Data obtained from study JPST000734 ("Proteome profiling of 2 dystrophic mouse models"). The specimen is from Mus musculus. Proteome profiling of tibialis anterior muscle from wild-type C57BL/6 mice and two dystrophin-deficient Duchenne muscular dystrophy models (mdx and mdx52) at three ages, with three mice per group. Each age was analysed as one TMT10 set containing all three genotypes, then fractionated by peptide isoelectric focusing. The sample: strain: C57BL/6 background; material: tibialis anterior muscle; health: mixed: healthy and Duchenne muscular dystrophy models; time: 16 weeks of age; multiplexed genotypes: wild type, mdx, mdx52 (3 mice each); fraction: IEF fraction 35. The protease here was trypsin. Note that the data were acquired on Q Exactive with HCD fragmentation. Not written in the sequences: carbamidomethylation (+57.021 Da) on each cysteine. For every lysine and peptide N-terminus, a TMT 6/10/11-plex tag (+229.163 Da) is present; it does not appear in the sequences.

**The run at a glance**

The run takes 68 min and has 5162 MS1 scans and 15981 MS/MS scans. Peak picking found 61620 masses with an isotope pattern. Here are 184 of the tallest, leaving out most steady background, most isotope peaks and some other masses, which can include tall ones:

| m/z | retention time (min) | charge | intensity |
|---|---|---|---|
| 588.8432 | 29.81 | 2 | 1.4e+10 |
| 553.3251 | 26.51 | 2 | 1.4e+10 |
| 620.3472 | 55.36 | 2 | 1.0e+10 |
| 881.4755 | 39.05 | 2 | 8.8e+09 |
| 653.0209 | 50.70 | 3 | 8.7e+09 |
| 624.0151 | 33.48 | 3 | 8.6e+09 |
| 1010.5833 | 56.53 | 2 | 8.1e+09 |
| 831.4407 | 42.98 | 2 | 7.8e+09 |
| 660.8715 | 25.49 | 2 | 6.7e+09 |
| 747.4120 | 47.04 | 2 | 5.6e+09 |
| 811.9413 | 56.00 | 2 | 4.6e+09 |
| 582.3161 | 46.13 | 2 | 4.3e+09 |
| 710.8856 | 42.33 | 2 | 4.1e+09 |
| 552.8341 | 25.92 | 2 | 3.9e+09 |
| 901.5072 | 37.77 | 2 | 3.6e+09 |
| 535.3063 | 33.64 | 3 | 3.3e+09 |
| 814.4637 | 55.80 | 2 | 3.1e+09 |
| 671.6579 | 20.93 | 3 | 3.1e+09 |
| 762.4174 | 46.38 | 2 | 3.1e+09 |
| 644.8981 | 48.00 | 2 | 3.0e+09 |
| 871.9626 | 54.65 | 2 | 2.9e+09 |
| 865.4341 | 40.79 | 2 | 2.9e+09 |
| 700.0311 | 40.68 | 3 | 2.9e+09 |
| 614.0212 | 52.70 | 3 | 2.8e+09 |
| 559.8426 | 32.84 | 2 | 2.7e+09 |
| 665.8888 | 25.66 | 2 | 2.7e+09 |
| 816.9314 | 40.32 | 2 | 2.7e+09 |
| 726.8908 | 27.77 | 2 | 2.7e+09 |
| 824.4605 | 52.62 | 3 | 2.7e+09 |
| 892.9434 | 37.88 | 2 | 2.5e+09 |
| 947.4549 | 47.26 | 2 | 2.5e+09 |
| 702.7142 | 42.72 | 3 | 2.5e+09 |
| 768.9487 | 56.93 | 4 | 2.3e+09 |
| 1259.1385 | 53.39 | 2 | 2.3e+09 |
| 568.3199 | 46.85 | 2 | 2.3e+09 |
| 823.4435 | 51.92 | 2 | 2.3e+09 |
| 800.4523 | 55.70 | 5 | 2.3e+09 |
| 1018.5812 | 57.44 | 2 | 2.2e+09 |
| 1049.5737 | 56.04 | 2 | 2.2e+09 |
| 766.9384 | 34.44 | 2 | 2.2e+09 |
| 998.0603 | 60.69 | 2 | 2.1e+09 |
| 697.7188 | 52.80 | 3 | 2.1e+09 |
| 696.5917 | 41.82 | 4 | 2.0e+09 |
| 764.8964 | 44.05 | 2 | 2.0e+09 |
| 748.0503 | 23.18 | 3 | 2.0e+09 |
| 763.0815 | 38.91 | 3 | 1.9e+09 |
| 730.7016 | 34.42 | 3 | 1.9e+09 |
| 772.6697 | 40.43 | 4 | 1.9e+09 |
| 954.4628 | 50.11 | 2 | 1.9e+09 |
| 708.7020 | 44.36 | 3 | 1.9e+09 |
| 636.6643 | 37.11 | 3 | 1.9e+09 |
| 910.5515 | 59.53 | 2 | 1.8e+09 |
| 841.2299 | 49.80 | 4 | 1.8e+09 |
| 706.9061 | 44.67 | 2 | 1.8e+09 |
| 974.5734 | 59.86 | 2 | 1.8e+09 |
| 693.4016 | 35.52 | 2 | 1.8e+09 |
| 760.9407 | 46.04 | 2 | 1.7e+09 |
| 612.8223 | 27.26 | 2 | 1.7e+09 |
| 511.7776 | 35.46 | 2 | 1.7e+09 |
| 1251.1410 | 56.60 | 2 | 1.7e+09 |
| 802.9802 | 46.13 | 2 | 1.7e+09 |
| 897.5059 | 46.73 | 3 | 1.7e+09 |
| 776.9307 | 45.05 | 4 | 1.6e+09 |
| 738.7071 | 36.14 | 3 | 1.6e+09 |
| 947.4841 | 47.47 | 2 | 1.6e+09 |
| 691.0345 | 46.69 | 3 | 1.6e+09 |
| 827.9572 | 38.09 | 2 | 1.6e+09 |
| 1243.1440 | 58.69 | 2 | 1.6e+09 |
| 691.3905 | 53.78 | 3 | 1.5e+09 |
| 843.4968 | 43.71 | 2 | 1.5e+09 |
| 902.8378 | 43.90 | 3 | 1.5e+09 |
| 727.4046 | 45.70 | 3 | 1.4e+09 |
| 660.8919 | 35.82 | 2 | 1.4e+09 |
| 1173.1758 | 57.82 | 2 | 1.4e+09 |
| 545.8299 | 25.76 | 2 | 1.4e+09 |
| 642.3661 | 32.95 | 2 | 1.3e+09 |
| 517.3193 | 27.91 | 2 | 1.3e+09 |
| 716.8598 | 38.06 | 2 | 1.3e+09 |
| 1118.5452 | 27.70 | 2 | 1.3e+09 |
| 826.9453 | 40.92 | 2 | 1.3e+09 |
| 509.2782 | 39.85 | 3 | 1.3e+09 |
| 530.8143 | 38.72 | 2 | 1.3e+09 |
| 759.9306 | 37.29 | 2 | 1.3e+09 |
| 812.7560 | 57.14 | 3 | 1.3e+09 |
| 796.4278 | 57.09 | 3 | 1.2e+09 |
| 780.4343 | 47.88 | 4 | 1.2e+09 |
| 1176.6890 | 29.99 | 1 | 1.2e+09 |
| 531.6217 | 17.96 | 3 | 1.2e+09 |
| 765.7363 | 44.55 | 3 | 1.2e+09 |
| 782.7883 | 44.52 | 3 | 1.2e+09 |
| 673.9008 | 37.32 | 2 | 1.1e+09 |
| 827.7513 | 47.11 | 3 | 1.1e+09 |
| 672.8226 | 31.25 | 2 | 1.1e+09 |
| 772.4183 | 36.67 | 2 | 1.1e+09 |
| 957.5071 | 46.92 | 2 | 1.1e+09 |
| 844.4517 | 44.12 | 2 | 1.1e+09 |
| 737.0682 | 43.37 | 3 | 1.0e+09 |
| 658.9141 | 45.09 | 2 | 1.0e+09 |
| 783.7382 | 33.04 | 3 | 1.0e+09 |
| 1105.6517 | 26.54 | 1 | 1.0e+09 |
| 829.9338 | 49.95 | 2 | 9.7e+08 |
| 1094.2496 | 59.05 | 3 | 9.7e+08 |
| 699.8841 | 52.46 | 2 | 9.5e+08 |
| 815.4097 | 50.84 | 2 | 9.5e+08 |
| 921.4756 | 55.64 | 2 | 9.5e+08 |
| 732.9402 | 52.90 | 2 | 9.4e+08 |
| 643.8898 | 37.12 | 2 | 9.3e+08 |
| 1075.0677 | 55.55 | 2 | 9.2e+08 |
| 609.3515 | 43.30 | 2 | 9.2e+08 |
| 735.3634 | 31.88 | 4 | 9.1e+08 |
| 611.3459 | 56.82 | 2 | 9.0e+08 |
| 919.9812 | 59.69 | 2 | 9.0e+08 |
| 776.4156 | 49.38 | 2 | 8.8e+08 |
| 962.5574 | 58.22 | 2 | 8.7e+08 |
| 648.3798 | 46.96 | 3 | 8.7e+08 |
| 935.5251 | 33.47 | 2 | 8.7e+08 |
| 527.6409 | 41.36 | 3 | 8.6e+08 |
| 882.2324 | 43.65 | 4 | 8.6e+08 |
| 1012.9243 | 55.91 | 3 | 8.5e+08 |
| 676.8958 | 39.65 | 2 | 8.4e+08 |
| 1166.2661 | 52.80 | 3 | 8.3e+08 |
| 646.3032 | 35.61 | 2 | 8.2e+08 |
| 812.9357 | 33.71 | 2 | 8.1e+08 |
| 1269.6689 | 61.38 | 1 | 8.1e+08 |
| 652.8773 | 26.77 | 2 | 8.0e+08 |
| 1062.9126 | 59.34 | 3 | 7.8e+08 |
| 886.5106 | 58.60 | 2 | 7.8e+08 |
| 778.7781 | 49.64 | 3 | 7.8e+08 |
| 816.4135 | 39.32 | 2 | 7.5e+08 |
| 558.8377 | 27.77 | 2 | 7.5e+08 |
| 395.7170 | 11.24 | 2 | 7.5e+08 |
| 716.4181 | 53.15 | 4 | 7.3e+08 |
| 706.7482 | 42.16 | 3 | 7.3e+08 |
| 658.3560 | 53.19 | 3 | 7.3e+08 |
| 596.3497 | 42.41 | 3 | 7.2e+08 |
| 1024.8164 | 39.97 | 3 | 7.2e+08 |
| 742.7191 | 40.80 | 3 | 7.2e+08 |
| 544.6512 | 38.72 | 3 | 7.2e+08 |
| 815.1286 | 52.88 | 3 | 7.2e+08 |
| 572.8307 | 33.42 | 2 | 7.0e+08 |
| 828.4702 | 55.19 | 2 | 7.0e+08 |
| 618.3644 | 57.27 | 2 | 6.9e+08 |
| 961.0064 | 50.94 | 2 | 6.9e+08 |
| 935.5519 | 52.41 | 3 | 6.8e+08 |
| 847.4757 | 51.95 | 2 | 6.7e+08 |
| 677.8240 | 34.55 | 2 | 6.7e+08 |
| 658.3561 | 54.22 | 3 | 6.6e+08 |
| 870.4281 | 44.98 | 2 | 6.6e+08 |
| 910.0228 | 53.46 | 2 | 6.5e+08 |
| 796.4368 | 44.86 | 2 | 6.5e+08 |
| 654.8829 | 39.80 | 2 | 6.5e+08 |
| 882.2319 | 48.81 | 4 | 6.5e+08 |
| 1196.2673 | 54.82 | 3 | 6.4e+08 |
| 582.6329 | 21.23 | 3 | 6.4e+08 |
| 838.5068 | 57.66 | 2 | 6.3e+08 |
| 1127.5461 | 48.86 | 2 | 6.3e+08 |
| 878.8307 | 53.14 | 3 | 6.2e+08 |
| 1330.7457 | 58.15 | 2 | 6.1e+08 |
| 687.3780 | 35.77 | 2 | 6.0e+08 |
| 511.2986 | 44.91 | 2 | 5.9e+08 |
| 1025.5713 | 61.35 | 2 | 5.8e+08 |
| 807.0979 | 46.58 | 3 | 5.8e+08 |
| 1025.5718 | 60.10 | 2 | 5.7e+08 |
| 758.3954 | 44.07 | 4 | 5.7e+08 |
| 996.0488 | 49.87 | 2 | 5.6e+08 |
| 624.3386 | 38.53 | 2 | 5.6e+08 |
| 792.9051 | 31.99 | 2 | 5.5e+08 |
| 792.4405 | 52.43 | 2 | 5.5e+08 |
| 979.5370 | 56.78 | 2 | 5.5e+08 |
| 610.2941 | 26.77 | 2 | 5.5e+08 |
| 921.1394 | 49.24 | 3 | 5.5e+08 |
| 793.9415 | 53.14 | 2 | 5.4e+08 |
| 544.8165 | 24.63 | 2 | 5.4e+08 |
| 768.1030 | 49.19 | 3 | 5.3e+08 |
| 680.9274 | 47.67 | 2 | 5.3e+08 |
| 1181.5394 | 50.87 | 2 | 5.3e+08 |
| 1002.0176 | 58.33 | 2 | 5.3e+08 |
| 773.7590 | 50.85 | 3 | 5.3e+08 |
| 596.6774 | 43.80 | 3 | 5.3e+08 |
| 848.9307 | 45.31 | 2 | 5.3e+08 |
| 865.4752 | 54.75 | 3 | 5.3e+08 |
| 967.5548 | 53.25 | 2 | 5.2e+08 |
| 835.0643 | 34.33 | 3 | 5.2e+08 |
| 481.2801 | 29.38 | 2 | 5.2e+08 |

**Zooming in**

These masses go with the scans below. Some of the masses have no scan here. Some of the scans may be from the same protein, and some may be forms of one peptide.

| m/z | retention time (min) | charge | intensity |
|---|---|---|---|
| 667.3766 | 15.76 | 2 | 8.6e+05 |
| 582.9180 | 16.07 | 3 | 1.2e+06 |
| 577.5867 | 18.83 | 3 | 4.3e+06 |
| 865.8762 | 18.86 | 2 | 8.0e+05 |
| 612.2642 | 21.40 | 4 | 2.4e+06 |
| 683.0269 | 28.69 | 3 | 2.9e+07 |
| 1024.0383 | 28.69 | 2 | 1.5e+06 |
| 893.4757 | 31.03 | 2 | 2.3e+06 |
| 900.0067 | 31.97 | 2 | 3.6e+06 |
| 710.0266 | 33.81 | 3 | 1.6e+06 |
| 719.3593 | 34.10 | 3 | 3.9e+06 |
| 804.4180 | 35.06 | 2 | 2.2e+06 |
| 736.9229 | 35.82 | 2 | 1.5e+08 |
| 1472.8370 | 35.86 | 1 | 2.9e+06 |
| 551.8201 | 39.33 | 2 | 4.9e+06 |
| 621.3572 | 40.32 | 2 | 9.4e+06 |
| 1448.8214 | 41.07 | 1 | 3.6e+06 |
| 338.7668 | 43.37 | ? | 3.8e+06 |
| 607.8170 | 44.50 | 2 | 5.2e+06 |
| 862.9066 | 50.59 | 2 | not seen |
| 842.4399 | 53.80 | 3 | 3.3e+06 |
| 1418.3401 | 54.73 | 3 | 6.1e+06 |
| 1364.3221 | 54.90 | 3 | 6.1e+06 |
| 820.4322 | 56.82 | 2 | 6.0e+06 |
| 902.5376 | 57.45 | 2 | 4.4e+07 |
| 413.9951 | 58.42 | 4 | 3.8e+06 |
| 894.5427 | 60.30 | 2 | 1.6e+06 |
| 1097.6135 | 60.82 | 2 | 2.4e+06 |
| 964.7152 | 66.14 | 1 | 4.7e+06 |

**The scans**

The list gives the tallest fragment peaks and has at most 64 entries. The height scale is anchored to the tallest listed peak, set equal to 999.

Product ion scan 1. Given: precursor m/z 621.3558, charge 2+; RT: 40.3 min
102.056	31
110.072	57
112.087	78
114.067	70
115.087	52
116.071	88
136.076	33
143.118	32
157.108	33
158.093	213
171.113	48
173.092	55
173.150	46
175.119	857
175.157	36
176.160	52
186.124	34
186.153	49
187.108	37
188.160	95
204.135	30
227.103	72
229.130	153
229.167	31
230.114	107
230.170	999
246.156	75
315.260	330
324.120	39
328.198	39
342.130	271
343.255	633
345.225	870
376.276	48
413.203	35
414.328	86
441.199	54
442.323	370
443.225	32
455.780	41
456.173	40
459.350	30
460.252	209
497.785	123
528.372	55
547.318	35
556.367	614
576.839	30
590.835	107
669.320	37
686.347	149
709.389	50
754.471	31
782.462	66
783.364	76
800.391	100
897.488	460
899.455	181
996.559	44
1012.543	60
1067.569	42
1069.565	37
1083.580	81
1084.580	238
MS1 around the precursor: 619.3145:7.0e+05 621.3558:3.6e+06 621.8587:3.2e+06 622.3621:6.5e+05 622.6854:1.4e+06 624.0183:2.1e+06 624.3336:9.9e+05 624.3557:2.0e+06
Peptide candidates:
1. LVNPEDVAR - 0.99
Protein: Heat shock 70 kDa protein 14 (Hspa14, Q99M31)
Peak annotations: y1 175.119, y2 246.156, y3 345.225, y4 460.252, y6 686.347, y7 800.391, y8 899.455, b1 343.255, b2 442.323, b3 556.367, b5 782.462, b6 897.488, b7 996.559, y1-H2O 157.108, y1-NH3 158.093, y2-NH3 229.130, y3-NH3 328.198, y4-NH3 443.225, y6-NH3 669.320, y7-NH3 783.364, a1 315.260, a2 414.328, a3 528.372, a5 754.471, VA-CO internal 143.118, VA internal 171.113, PE internal 227.103, PED-H2O internal 324.120, PED internal 342.130, PEDV internal 441.199, NPED internal 456.173, immonium E 102.056, immonium R-NH3 112.087, intact tag 230.170

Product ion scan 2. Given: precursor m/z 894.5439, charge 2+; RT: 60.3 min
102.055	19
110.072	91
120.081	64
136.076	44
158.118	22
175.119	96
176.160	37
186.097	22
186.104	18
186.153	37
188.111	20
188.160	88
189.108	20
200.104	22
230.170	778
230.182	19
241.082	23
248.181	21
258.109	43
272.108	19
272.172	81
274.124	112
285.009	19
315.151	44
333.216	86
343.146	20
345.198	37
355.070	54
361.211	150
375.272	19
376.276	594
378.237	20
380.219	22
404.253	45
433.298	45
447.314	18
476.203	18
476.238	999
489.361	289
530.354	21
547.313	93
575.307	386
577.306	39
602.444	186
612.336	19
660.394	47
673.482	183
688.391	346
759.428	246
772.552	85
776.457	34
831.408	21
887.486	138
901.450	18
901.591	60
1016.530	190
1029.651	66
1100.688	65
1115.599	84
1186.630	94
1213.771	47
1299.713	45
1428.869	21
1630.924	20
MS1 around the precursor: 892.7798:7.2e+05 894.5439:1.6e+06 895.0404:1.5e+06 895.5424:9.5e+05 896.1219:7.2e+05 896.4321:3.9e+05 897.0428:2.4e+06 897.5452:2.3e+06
Peptide candidates:
1. MDVLAQEVALLK - 0.99
Protein: Tetranectin (Clec3b, P43025)
Peak annotations: y1 376.276, y2 489.361, y3 602.444, y4 673.482, y5 772.552, y6 901.591, y7 1029.651, y8 1100.688, y9 1213.771, b1 361.211, b2 476.238, b3 575.307, b4 688.391, b5 759.428, b6 887.486, b7 1016.530, b8 1115.599, b9 1186.630, b10 1299.713, a1 333.216, a3 547.313, a4 660.394, AQ internal 200.104, QE internal 258.109, immonium E 102.055, intact tag 230.170

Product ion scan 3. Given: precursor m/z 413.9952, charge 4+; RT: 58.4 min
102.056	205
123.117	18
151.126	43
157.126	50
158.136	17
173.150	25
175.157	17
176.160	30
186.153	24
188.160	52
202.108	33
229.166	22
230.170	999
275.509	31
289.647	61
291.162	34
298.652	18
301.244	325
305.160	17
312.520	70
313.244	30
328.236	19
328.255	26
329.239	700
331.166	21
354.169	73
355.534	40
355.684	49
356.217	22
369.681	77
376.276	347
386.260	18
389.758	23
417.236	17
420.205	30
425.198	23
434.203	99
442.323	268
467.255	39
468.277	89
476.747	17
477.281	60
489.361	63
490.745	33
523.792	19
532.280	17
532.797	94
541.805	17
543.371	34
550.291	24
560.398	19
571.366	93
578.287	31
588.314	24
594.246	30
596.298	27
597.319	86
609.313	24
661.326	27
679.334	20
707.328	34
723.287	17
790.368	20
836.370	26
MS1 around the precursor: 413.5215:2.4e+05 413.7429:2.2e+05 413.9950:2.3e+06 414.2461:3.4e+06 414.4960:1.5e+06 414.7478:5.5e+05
Peptide candidates: unknown

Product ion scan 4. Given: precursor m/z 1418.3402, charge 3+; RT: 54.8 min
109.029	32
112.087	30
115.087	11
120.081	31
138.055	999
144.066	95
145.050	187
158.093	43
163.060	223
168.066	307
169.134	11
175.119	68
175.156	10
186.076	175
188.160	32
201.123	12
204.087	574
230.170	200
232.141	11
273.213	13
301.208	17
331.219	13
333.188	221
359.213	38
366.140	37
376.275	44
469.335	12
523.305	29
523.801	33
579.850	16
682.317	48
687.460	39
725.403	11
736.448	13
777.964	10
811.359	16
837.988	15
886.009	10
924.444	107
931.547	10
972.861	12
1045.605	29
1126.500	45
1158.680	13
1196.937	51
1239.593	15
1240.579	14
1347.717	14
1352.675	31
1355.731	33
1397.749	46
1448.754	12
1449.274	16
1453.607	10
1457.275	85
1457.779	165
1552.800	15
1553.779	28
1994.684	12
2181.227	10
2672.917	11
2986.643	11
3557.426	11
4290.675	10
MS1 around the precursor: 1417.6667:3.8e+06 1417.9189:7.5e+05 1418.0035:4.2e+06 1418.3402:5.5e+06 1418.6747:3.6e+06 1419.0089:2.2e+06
Peptide candidates:
1. EKTNN[Glycan:HexNAc2Hex7]ISILLSDLEFSDTGR with an M+2 precursor - 0.90
Protein: Sodium channel regulatory subunit beta-4 (Scn4b, Q7M729)
Peak annotations: y1 175.119, y2 232.141, y3 333.188, y6 682.317, y7 811.359, y8 924.444, y10 1126.500, y11 1239.593, y12 1352.675, y14 1552.800, b1 359.213, b5 1045.605, b5 2+ 523.305, b6 1158.680, b6 2+ 579.850, b9 2+ 736.448, y1-NH3 158.093, a1 331.219, ox HexNAc fragment 138.055, ox HexNAc fragment 144.066, ox HexNAc-2H2O 168.066, ox HexNAc-H2O 186.076, ox HexNAc 204.087, ox HexHexNAc 366.140, Y0 2+ 1355.731, Y1 2+ 1457.275, IS internal 201.123, immonium R-NH3 112.087, immonium F 120.081, intact tag 230.170, Y1 2+ iso1 1457.779

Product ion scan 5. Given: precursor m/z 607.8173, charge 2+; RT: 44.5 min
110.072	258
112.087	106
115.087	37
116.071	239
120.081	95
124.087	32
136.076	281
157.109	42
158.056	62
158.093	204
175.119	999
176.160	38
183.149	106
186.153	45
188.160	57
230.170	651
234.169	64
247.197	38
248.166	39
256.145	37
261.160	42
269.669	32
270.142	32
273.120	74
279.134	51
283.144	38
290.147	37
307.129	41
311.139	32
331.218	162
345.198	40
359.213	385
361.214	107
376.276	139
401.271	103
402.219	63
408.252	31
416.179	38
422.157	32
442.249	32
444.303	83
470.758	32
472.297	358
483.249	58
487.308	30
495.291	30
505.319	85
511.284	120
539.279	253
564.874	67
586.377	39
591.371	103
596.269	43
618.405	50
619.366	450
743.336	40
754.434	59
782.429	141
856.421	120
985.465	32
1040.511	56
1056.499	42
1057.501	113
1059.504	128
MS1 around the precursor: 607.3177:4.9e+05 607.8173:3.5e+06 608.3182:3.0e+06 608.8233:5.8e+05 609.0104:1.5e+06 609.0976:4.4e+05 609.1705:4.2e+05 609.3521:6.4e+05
Peptide candidates:
1. ELFYE[Methyl]DR - 0.90
Protein: Four and a half LIM domains protein 3 (Fhl3, Q9R059)
Peak annotations: y1 175.119, y2 290.147, y4 596.269, y5 743.336, y6 856.421, b1 359.213, b2 472.297, b3 619.366, b4 782.429, b6 1040.511, y1-H2O 157.109, y1-NH3 158.093, y2-NH3 273.120, y3-NH3 416.179, a1 331.218, a2 444.303, a3 591.371, a4 754.434, LF internal 261.160, YE[Methyl]-CO internal 279.134, FY-CO internal 283.144, YE[Methyl] internal 307.129, FY internal 311.139, YE[Methyl]D internal 422.157, immonium R-NH3 112.087, immonium F 120.081, immonium Y 136.076, intact tag 230.170

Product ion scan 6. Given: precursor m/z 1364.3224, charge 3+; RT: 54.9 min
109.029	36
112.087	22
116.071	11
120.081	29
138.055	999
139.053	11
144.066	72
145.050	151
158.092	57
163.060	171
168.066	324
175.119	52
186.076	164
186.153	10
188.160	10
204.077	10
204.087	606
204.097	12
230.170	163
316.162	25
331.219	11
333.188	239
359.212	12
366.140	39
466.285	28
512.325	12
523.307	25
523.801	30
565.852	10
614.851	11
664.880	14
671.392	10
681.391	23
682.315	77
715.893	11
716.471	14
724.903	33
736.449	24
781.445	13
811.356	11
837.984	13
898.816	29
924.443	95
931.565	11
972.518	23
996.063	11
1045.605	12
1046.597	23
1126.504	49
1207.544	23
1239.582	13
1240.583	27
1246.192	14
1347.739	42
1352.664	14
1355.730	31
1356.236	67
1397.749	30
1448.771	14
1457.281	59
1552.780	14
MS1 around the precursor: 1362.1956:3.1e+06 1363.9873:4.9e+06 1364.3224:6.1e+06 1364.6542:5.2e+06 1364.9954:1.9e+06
Peptide candidates:
1. EKTNN[Glycan:HexNAc2Hex6]ISILLSDLEFSDTGR with an M+2 precursor - 0.90
Protein: Sodium channel regulatory subunit beta-4 (Scn4b, Q7M729)
Peak annotations: y1 175.119, y3 333.188, y6 682.315, y7 811.356, y8 924.443, y10 1126.504, y11 1239.582, y12 1352.664, y14 1552.780, b1 359.212, b2 716.471, b4 931.565, b4 2+ 466.285, b5 1045.605, b5 2+ 523.307, b9 2+ 736.449, y1-NH3 158.092, y3-NH3 316.162, b7-NH3 2+ 614.851, b8-NH3 2+ 671.392, a1 331.219, ox HexNAc fragment 138.055, ox HexNAc fragment 144.066, ox HexNAc-2H2O 168.066, ox HexNAc-H2O 186.076, ox HexNAc 204.087, ox HexHexNAc 366.140, Y0 2+ 1355.730, Y1 2+ 1457.281, immonium R-NH3 112.087, immonium F 120.081, intact tag 230.170, y11 iso1 1240.583, Y0 2+ iso1 1356.236

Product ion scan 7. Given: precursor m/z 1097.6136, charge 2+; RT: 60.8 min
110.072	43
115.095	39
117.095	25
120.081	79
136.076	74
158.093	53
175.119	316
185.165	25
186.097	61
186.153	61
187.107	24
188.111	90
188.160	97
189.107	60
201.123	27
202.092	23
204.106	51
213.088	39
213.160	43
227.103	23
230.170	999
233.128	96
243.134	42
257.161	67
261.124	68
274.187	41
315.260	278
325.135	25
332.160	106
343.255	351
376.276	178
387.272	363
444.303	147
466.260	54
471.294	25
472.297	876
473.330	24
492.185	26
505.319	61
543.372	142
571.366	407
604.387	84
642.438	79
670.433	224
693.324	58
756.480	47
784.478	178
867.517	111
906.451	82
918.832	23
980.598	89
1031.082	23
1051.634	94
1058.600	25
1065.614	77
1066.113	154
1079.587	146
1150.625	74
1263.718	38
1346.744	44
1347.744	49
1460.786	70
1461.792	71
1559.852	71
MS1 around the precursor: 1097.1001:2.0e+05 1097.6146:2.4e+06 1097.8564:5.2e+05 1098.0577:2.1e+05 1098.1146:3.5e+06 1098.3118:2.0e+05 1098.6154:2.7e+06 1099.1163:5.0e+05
Peptide candidates:
1. IEVVNM[Oxidation]LAPYAVFDIVR - 0.99
Protein: Erlin-1 (Erlin1, Q91X78)
Peak annotations: y1 175.119, y2 274.187, y3 387.272, y9 1079.587, y10 1150.625, y11 1263.718, b1 343.255, b2 472.297, b3 571.366, b4 670.433, b5 784.478, y1-NH3 158.093, y2-NH3 257.161, y12-CH4SO 1346.744, y13-CH4SO 1460.786, y14-CH4SO 1559.852, b6-CH4SO 867.517, b7-CH4SO 980.598, b8-CH4SO 1051.634, a1 315.260, a2 444.303, a3 543.372, a4 642.438, a5 756.480, p-CH4SO 2+ 1065.614, IV-CO internal 185.165, IV internal 213.160, PY-CO internal 233.128, PY internal 261.124, APY internal 332.160, PYAVFD internal 693.324, immonium F 120.081, immonium Y 136.076, intact tag 230.170, p-CH4SO 2+ iso1 1066.113, y12-CH4SO iso1 1347.744, y13-CH4SO iso1 1461.792

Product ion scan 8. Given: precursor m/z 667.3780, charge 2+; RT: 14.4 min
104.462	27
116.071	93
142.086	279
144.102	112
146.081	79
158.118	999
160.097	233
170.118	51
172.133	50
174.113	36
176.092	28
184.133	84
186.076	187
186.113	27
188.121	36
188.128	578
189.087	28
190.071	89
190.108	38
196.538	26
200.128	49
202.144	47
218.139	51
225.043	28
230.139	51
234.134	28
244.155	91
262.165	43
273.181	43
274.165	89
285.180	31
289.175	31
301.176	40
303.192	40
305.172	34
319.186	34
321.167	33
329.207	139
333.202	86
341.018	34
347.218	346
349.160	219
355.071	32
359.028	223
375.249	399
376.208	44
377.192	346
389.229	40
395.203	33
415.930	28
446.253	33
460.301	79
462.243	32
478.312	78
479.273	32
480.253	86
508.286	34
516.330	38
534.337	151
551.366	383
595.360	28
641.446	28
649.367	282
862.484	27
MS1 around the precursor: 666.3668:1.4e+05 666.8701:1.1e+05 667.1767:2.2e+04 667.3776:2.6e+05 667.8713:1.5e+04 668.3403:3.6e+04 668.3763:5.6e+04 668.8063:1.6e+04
Peptide candidates: unknown

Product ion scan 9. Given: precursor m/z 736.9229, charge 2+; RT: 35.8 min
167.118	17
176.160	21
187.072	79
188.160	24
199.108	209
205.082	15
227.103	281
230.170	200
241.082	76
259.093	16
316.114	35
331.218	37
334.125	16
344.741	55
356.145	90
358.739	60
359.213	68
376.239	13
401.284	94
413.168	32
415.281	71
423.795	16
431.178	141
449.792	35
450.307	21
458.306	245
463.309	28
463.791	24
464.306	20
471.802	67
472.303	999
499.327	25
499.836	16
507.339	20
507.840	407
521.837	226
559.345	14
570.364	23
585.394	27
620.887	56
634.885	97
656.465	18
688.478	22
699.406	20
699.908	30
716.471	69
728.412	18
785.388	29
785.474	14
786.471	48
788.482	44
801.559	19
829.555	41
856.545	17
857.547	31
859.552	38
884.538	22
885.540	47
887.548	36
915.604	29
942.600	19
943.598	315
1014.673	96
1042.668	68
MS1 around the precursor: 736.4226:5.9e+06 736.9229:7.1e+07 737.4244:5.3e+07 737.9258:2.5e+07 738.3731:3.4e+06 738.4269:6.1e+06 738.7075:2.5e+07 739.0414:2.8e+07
Peptide candidates:
1. EKLNVPEEG - 0.99
Protein: Dehydrogenase/reductase SDR family member 7C (Dhrs7c, Q8CHS7)
Peak annotations: y2 205.082, y3 334.125, y4 431.178, b1 359.213, b2 716.471, b3 829.555, b4 943.598, b4 2+ 472.303, b5 1042.668, b5 2+ 521.837, b6 2+ 570.364, b7 2+ 634.885, b8 2+ 699.406, y2-H2O 187.072, y3-H2O 316.114, y4-H2O 413.168, b4-NH3 2+ 463.791, a1 331.218, a2 688.478, a3 801.559, a4 915.604, a5 1014.673, p-NH3 2+ 728.412, PE-CO internal 199.108, PE internal 227.103, EE-H2O internal 241.082, EE internal 259.093, PEE internal 356.145, KLN internal 585.394, intact tag 230.170, b8 2+ iso1 699.908

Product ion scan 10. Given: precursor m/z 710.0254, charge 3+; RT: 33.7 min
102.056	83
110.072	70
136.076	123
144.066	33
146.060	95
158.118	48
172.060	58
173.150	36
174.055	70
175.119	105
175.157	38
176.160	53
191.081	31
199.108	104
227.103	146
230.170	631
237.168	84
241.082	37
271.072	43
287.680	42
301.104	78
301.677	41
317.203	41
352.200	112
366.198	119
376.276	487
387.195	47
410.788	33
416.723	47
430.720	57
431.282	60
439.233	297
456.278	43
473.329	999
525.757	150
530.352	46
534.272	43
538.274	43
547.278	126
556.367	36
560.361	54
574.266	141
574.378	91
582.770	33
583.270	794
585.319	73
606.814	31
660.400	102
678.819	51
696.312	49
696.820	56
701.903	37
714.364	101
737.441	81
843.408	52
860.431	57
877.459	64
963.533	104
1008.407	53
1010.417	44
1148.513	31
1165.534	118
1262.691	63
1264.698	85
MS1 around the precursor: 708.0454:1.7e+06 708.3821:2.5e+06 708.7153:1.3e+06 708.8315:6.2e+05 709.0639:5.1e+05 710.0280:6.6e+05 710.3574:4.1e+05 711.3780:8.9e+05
Peptide candidates:
1. SREEEW[Trp->Kynurenin]DPEYTPK - 0.90
Protein: Thyroid hormone receptor-associated protein 3 (Thrap3, Q569Z6)
Peak annotations: y1 376.276, y2 473.329, y2 2+ 237.168, y3 574.378, y4 737.441, y6 963.533, b1 317.203, b3 2+ 301.677, b4 2+ 366.198, b5 860.431, b5 2+ 430.720, b6 2+ 525.757, b7 1165.534, b7 2+ 583.270, b9 2+ 696.312, y3-H2O 556.367, b2-NH3 456.278, b3-NH3 585.319, b4-NH3 714.364, b5-NH3 843.408, b7-NH3 1148.513, b7-H2O 2+ 574.266, TP internal 199.108, PE internal 227.103, immonium E 102.056, immonium Y 136.076, intact tag 230.170, b9 2+ iso1 696.820

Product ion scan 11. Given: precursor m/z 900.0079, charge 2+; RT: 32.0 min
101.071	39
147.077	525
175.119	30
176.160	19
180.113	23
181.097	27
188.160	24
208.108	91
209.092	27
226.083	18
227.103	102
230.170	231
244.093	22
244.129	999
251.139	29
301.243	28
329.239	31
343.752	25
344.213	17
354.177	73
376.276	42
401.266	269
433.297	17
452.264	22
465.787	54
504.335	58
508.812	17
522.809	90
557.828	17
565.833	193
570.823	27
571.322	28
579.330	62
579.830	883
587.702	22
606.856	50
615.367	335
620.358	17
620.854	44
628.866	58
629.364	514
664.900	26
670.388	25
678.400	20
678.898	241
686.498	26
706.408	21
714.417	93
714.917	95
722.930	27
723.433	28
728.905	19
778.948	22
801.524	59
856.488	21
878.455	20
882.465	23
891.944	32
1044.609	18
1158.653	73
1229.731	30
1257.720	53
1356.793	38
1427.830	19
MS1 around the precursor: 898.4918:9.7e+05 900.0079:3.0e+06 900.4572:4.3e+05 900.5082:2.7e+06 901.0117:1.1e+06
Peptide candidates:
1. VKDENNVVAQPQ - 0.99
Protein: Zinc-alpha-2-glycoprotein (Azgp1, Q64726)
Peak annotations: y1 147.077, y2 244.129, b1 329.239, b2 686.498, b3 801.524, b5 1044.609, b6 1158.653, b6 2+ 579.830, b7 1257.720, b7 2+ 629.364, b8 1356.793, b8 2+ 678.898, b9 1427.830, b9 2+ 714.417, y2-NH3 227.103, y3-H2O 354.177, b6-H2O 2+ 570.823, b6-NH3 2+ 571.322, b7-H2O 2+ 620.358, b7-NH3 2+ 620.854, b8-NH3 2+ 670.388, a1 301.243, a7 1229.731, EN-H2O internal 226.083, EN internal 244.093, immonium Q 101.071, intact tag 230.170, b9 2+ iso1 714.917

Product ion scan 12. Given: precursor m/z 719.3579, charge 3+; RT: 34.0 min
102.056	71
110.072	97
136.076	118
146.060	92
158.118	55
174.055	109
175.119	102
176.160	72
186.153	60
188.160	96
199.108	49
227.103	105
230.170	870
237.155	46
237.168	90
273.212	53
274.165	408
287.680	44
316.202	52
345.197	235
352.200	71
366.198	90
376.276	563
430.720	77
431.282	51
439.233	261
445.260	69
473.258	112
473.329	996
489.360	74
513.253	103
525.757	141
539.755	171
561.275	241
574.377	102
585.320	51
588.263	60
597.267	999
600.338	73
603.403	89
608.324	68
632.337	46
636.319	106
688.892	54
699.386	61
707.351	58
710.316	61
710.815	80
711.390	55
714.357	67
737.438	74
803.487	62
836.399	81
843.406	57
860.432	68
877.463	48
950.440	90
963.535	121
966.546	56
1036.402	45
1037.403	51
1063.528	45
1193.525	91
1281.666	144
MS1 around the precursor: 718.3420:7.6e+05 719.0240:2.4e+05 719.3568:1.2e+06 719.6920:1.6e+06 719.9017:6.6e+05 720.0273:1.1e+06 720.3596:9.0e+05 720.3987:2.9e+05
Against scan 10, this peptide measures about 28.00 Da heavier. Shared peaks include that scan's b5, b5 2+, y1, y2, y2 2+, y3, y4 and y6. Moved by the same mass, divided by the ion's charge: that scan's b6 2+ to 539.755, b7 to 1193.525, b7 2+ to 597.267, b9 2+ to 710.316.
Peptide candidates:
1. SREEEW[Dioxidation]DPEYTPK - 0.90
Protein: Thyroid hormone receptor-associated protein 3 (Thrap3, Q569Z6)
Peak annotations: y1 376.276, y2 473.329, y2 2+ 237.168, y3 574.377, y4 737.438, y6 963.535, b2 2+ 237.155, b4 2+ 366.198, b5 860.432, b5 2+ 430.720, b6 2+ 539.755, b7 1193.525, b7 2+ 597.267, b9 2+ 710.316, b3-NH3 585.320, b4-NH3 714.357, b5-NH3 843.406, b7-H2O 2+ 588.263, TP internal 199.108, PE internal 227.103, immonium E 102.056, immonium Y 136.076, intact tag 230.170, b9 2+ iso1 710.815

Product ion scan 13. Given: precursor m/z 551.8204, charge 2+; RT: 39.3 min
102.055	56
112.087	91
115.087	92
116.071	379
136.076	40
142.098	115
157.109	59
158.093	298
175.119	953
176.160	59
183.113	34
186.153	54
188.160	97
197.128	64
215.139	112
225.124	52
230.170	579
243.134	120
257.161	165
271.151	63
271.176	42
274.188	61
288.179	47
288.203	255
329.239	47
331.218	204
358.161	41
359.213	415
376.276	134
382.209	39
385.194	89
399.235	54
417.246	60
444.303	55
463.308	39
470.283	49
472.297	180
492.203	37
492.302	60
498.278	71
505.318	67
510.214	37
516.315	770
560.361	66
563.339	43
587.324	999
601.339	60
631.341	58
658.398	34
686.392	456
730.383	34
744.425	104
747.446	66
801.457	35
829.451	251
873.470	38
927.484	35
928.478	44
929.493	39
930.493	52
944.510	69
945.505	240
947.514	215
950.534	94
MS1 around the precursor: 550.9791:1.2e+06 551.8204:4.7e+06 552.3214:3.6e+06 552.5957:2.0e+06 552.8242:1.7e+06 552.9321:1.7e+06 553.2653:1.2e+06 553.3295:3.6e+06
Peptide candidates:
1. EIDVLER - 0.60
2. EIDVELR - 0.05
These differ by one swap of neighbours.
Protein: Mitogen-activated protein kinase kinase kinase 21 (Map3k21, Q8VDG6), if the peptide is right
Peak annotations, assuming the first: y1 175.119, y3 417.246, y4 516.315, y5 631.341, y6 744.425, b1 359.213, b2 472.297, b3 587.324, b4 686.392, y1-H2O 157.109, y1-NH3 158.093, y3-H2O 399.235, a1 331.218, a2 444.303, a4 658.398, LE-CO internal 215.139, LE-H2O internal 225.124, LE internal 243.134, immonium E 102.055, immonium R-NH3 112.087, intact tag 230.170

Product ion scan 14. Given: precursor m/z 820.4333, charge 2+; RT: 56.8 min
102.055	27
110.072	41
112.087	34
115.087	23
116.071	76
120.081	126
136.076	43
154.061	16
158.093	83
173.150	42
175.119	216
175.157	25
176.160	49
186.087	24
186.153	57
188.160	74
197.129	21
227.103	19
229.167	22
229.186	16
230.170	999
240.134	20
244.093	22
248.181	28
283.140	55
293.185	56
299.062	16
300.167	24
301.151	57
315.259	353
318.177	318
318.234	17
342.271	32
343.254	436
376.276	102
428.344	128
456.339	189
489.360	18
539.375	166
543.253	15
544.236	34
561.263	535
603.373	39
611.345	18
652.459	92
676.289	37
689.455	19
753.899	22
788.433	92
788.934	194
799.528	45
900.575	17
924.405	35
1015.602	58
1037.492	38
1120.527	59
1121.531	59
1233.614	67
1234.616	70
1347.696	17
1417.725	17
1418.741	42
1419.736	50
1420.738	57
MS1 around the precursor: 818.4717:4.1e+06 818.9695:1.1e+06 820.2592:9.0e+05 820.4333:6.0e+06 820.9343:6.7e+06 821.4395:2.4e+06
Peptide candidates:
1. IIM[Oxidation]LFTDGGEE[Methyl]R - 0.90
Protein: Voltage-dependent calcium channel subunit alpha-2/delta-1 (Cacna2d1, O08532)
Peak annotations: y1 175.119, y2 318.177, y5 561.263, y6 676.289, y8 924.405, y9 1037.492, b1 343.254, b2 456.339, b3 603.373, y1-NH3 158.093, y2-H2O 300.167, y2-NH3 301.151, y5-H2O 543.253, y5-NH3 544.236, y10-CH4SO 1120.527, y11-CH4SO 1233.614, b3-CH4SO 539.375, b4-CH4SO 652.459, b5-CH4SO 799.528, b6-CH4SO 900.575, b7-CH4SO 1015.602, a1 315.259, a2 428.344, p-CH4SO 2+ 788.433, GGE internal 244.093, immonium E 102.055, immonium R-NH3 112.087, immonium F 120.081, intact tag 230.170, y10-CH4SO iso1 1121.531, y11-CH4SO iso1 1234.616

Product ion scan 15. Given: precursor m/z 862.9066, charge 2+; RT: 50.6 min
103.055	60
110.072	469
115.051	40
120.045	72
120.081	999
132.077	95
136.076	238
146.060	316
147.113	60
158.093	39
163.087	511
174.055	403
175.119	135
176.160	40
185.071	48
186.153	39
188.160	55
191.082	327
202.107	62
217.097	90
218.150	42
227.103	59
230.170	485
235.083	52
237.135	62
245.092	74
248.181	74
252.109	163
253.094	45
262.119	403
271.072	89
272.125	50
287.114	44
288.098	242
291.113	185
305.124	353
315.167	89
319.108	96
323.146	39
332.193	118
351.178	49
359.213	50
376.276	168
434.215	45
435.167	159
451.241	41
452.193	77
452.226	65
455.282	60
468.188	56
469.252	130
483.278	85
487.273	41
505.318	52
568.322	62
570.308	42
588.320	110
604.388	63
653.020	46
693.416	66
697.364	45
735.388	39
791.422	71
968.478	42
Peptide candidates: not identified

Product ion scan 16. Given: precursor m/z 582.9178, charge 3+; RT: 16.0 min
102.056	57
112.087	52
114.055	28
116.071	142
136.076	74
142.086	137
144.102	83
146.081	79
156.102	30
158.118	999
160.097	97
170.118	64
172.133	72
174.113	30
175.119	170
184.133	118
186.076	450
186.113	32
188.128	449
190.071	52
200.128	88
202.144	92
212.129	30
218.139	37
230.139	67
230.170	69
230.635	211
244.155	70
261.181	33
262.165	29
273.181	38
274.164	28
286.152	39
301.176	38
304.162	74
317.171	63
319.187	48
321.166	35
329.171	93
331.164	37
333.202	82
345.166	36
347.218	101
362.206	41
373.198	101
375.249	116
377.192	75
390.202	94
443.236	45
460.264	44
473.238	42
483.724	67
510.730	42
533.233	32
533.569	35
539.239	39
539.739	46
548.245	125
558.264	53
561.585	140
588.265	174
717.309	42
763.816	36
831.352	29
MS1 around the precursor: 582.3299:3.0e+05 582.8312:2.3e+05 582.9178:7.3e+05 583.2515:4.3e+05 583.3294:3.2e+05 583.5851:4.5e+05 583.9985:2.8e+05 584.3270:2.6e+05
Peptide candidates:
1. CM[Oxidation]DENNYDRER - 0.99
Protein: Coiled-coil-helix-coiled-coil-helix domain-containing protein 7 (Chchd7, Q8K2Q5)
Peak annotations: y1 175.119, y2 304.162, y3 460.264, y3 2+ 230.635, y7 2+ 483.724, y8 2+ 548.245, b1 390.202, y2-H2O 286.152, y3-NH3 443.236, y4-NH3 558.264, y8-H2O 2+ 539.239, b2-CH4SO 473.238, b3-CH4SO 588.265, b4-CH4SO 717.309, b5-CH4SO 831.352, a1 362.206, p-CH4SO 3+ 561.585, immonium E 102.056, immonium R-NH3 112.087, immonium Y 136.076, intact tag 230.170, y8-H2O 2+ iso1 539.739

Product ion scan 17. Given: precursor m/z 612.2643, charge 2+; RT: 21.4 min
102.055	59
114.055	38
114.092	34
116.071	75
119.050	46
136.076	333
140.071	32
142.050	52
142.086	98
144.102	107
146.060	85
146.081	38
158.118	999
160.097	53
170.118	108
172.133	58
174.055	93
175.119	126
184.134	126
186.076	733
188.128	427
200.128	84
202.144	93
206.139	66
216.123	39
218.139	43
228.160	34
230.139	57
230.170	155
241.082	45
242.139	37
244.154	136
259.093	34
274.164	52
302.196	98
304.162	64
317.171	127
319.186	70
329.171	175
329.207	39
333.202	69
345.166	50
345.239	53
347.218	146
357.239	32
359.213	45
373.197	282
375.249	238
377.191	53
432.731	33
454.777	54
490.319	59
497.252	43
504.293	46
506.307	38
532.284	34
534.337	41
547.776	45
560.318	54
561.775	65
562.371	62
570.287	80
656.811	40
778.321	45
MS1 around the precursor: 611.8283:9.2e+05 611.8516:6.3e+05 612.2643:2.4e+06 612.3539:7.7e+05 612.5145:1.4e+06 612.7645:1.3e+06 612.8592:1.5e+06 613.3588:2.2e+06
Peptide candidates: unassigned

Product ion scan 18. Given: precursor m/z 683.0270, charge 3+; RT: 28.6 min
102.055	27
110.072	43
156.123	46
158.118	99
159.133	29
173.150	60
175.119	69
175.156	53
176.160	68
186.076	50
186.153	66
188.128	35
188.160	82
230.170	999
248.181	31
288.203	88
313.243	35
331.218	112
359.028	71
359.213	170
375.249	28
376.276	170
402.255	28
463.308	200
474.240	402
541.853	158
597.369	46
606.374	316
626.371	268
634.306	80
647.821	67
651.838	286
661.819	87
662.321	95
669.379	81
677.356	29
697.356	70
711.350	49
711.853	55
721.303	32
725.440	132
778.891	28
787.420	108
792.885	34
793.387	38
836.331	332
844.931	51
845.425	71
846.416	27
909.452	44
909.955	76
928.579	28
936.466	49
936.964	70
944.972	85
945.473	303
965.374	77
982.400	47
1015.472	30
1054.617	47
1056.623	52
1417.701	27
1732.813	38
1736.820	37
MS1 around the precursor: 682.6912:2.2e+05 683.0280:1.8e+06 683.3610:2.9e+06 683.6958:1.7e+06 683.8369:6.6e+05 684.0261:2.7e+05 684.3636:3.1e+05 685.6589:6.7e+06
Peptide candidates:
1. EDCSDEKVYSK - 0.99
Protein: Protein-arginine deiminase type-2 (Padi2, Q08642)
Peak annotations: y1 376.276, y2 463.308, y3 626.371, y4 725.440, y5 2+ 541.853, y6 2+ 606.374, y9 2+ 787.420, y10 2+ 844.931, b1 359.213, b2 474.240, b4 721.303, b5 836.331, b6 965.374, b7 2+ 661.819, b8 2+ 711.350, b9 2+ 792.885, y6-H2O 2+ 597.369, a1 331.218, p-NH3 3+ 677.356, immonium E 102.055, intact tag 230.170, b7 2+ iso1 662.321, b8 2+ iso1 711.853, b9 2+ iso1 793.387, y10 2+ iso1 845.425

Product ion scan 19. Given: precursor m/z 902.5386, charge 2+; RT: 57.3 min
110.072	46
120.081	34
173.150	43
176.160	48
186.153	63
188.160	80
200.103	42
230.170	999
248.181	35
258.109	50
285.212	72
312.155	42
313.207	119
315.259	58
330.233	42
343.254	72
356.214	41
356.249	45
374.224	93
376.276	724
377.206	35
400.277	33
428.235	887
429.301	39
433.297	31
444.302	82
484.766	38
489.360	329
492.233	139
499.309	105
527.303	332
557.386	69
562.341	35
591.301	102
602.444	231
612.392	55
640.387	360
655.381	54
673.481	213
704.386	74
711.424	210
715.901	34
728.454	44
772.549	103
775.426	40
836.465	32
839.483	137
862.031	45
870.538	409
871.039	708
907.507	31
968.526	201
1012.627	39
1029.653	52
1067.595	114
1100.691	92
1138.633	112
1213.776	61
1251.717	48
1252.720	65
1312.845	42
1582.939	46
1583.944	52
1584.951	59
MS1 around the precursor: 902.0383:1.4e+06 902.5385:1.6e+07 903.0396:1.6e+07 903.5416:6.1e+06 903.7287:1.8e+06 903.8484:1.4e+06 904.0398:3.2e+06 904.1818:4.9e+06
Against scan 2, the neutral mass is about 15.99 Da heavier. The peaks in common include scan 2's y1, y2, y3, y4, y5, y7, y8 and y9. Shifted by that mass: that scan's b1 to 377.206, b2 to 492.233, b3 to 591.301, b4 to 704.386, b5 to 775.426.
Peptide candidates:
1. M[Oxidation]DVLAQEVALLK - 0.99
Protein: Tetranectin (Clec3b, P43025)
Peak annotations: y1 376.276, y2 489.360, y3 602.444, y4 673.481, y5 772.549, y7 1029.653, y8 1100.691, y9 1213.776, y10 1312.845, b1 377.206, b2 492.233, b3 591.301, b4 704.386, b5 775.426, y7-NH3 1012.627, b2-CH4SO 428.235, b3-CH4SO 527.303, b4-CH4SO 640.387, b5-CH4SO 711.424, b6-CH4SO 839.483, b7-CH4SO 968.526, b8-CH4SO 1067.595, b9-CH4SO 1138.633, b10-CH4SO 1251.717, p-CH4SO 2+ 870.538, intact tag 230.170, p-CH4SO 2+ iso1 871.039, b10-CH4SO iso1 1252.720

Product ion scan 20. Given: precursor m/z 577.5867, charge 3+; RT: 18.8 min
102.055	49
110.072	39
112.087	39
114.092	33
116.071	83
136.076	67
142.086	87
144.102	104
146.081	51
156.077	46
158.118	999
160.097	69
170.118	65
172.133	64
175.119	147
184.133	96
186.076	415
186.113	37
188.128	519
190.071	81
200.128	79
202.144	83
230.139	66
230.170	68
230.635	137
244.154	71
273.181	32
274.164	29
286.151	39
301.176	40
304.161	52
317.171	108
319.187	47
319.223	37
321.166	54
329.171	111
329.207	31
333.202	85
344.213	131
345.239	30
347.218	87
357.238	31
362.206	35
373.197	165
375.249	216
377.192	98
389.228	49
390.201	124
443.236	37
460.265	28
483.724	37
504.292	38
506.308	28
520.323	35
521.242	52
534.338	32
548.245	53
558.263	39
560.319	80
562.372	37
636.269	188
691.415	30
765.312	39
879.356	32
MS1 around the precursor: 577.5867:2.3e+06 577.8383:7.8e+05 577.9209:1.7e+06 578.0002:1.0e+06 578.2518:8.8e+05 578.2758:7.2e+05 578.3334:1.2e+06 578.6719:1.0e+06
Against scan 16, the neutral mass is about 15.99 Da lighter. Shared peaks include that scan's b1, y1, y2, y3, y3 2+, y7 2+ and y8 2+.
Peptide candidates:
1. CMDENNYDRER - 0.99
Protein: Coiled-coil-helix-coiled-coil-helix domain-containing protein 7 (Chchd7, Q8K2Q5)
Peak annotations: y1 175.119, y2 304.161, y3 460.265, y3 2+ 230.635, y7 2+ 483.724, y8 2+ 548.245, b1 390.201, b2 521.242, b3 636.269, b4 765.312, b5 879.356, y2-H2O 286.151, y3-NH3 443.236, y4-NH3 558.263, a1 362.206, immonium E 102.055, immonium R-NH3 112.087, immonium Y 136.076, intact tag 230.170

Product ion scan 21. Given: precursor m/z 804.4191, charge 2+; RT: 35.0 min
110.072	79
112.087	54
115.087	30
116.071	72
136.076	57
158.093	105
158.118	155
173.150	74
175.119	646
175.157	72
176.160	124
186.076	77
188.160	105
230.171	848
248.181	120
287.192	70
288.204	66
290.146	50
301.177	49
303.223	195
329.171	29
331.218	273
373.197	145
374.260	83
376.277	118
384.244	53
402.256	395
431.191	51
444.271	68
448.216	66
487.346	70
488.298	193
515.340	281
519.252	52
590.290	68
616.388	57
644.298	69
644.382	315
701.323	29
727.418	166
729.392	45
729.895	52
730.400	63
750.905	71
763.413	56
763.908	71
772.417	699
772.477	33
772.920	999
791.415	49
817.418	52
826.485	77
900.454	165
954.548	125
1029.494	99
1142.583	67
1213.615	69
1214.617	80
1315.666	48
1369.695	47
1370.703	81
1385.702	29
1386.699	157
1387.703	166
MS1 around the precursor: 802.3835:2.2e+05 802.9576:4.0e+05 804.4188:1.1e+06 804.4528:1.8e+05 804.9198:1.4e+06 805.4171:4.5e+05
Peptide candidates:
1. TALEM[Oxidation]VQAAGTDR - 0.99
Protein: DNA-directed RNA polymerases I and III subunit RPAC2 (Polr1d, P97304)
Peak annotations: y1 175.119, y2 290.146, y4 448.216, y5 519.252, y6 590.290, y8 817.418, b1 331.218, b2 402.256, b3 515.340, b4 644.382, b5 791.415, y1-NH3 158.093, y4-NH3 431.191, y7-NH3 701.323, y9-CH4SO 900.454, y10-CH4SO 1029.494, y11-CH4SO 1142.583, y12-CH4SO 1213.615, b2-H2O 384.244, b5-CH4SO 727.418, b6-CH4SO 826.485, b7-CH4SO 954.548, a1 303.223, a2 374.260, a3 487.346, a4 616.388, p-CH4SO 2+ 772.417, immonium R-NH3 112.087, intact tag 230.171, p-CH4SO 2+ iso1 772.920, y12-CH4SO iso1 1214.617

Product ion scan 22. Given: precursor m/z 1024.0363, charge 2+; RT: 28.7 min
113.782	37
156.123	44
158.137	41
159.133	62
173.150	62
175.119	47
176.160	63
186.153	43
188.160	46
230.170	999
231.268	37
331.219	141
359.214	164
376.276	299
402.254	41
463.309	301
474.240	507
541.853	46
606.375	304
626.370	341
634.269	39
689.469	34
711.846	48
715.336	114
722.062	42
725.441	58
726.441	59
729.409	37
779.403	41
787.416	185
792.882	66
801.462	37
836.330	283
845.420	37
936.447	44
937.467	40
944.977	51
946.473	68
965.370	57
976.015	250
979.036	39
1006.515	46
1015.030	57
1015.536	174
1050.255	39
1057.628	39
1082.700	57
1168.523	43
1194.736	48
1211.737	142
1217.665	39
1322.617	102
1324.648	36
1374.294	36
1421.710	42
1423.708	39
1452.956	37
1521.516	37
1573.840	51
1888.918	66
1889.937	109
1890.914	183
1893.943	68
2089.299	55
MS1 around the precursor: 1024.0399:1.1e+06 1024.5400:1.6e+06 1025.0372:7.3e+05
The same neutral mass as scan 18, in a different charge state and at about the same time. Recurring here: scan 18's b9 2+, y1, y2, y3, y4, y5 2+, y6 2+ and y9 2+.
Peptide candidates:
1. EDCSDEKVYSK - 0.99
Protein: Protein-arginine deiminase type-2 (Padi2, Q08642)
Peak annotations: y1 376.276, y2 463.309, y3 626.370, y4 725.441, y5 1082.700, y5 2+ 541.853, y6 1211.737, y6 2+ 606.375, y9 1573.840, y9 2+ 787.416, b1 359.214, b2 474.240, b3 634.269, b5 836.330, b6 965.370, b7 1322.617, b8 1421.710, b9 2+ 792.882, a1 331.219, p-H2O 2+ 1015.030, p-NH3 2+ 1015.536, intact tag 230.170

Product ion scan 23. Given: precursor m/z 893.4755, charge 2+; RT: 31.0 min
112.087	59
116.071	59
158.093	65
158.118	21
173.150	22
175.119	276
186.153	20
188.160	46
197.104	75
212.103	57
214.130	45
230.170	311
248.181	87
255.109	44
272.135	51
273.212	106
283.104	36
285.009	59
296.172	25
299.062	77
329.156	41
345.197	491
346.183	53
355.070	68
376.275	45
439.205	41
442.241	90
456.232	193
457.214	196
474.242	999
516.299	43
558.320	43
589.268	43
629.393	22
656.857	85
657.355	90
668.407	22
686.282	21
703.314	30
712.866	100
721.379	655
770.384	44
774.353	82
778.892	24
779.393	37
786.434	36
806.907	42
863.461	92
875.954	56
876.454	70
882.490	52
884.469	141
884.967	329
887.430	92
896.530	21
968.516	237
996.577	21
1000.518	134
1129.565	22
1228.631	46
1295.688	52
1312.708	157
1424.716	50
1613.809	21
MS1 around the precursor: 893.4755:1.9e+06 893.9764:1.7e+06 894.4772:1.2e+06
Peptide candidates:
1. N[Deamidated]GRVEIIANDQGNR - 0.99
Protein: Endoplasmic reticulum chaperone BiP (Hspa5, P20029)
Peak annotations: y1 175.119, y3 346.183, y4 474.242, y5 589.268, y6 703.314, y7 774.353, y8 887.430, y9 1000.518, y10 1129.565, y11 1228.631, y13 2+ 721.379, b1 345.197, b3 558.320, b5 786.434, b10 1312.708, b10 2+ 656.857, y1-NH3 158.093, y2-NH3 272.135, y3-NH3 329.156, y4-H2O 456.232, y4-NH3 457.214, y6-NH3 686.282, y13-NH3 1424.716, y13-NH3 2+ 712.866, b6-NH3 882.490, b10-NH3 1295.688, p-H2O 2+ 884.469, p-NH3 2+ 884.967, GR internal 214.130, GRVE internal 442.241, immonium R-NH3 112.087, intact tag 230.170, b10 2+ iso1 657.355

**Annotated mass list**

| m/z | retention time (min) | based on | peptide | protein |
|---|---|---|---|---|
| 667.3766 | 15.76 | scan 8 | no label | - |
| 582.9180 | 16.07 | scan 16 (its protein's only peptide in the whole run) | CM[Oxidation]DENNYDRER | Chchd7 (rests on one peptide) |
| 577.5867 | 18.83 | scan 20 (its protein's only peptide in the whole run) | CMDENNYDRER | Chchd7 (rests on one peptide) |
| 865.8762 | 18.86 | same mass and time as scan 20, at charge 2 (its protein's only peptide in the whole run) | CMDENNYDRER | Chchd7 (rests on one peptide) |
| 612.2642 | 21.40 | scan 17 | no label | - |
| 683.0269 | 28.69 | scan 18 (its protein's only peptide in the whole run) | EDCSDEKVYSK | Padi2 (rests on one peptide) |
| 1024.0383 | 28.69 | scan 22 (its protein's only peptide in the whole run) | EDCSDEKVYSK | Padi2 (rests on one peptide) |
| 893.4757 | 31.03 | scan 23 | N[Deamidated]GRVEIIANDQGNR | Hspa5 |
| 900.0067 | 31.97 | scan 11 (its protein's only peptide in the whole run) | VKDENNVVAQPQ | Azgp1 (rests on one peptide) |
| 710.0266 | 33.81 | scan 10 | SREEEW[Trp->Kynurenin]DPEYTPK | Thrap3 |
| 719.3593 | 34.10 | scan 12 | SREEEW[Dioxidation]DPEYTPK | Thrap3 |
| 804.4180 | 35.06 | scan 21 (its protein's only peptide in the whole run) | TALEM[Oxidation]VQAAGTDR | Polr1d (rests on one peptide) |
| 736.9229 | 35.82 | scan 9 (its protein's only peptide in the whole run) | EKLNVPEEG | Dhrs7c (rests on one peptide) |
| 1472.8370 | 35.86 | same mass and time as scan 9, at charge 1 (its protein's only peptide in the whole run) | EKLNVPEEG | Dhrs7c (rests on one peptide) |
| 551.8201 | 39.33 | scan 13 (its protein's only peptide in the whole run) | EIDVLER (uncertain) | Map3k21, if the peptide is right (rests on one peptide) |
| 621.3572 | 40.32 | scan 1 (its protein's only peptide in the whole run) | LVNPEDVAR | Hspa14 (rests on one peptide) |
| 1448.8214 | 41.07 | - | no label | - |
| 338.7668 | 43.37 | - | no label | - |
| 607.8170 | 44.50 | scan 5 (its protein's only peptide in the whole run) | ELFYE[Methyl]DR | Fhl3 (rests on one peptide) |
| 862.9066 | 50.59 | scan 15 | no label | - |
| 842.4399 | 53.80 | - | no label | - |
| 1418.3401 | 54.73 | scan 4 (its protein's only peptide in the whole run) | EKTNN[Glycan:HexNAc2Hex7]ISILLSDLEFSDTGR with an M+2 precursor | Scn4b (rests on one peptide) |
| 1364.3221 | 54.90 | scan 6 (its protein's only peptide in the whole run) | EKTNN[Glycan:HexNAc2Hex6]ISILLSDLEFSDTGR with an M+2 precursor | Scn4b (rests on one peptide) |
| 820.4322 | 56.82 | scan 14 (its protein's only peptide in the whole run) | IIM[Oxidation]LFTDGGEE[Methyl]R | Cacna2d1 (rests on one peptide) |
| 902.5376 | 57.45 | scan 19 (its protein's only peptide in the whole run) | M[Oxidation]DVLAQEVALLK | Clec3b (rests on one peptide) |
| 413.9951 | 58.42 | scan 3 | no label | - |
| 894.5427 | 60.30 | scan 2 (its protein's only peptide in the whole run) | MDVLAQEVALLK | Clec3b (rests on one peptide) |
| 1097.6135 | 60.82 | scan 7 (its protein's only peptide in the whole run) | IEVVNM[Oxidation]LAPYAVFDIVR | Erlin1 (rests on one peptide) |
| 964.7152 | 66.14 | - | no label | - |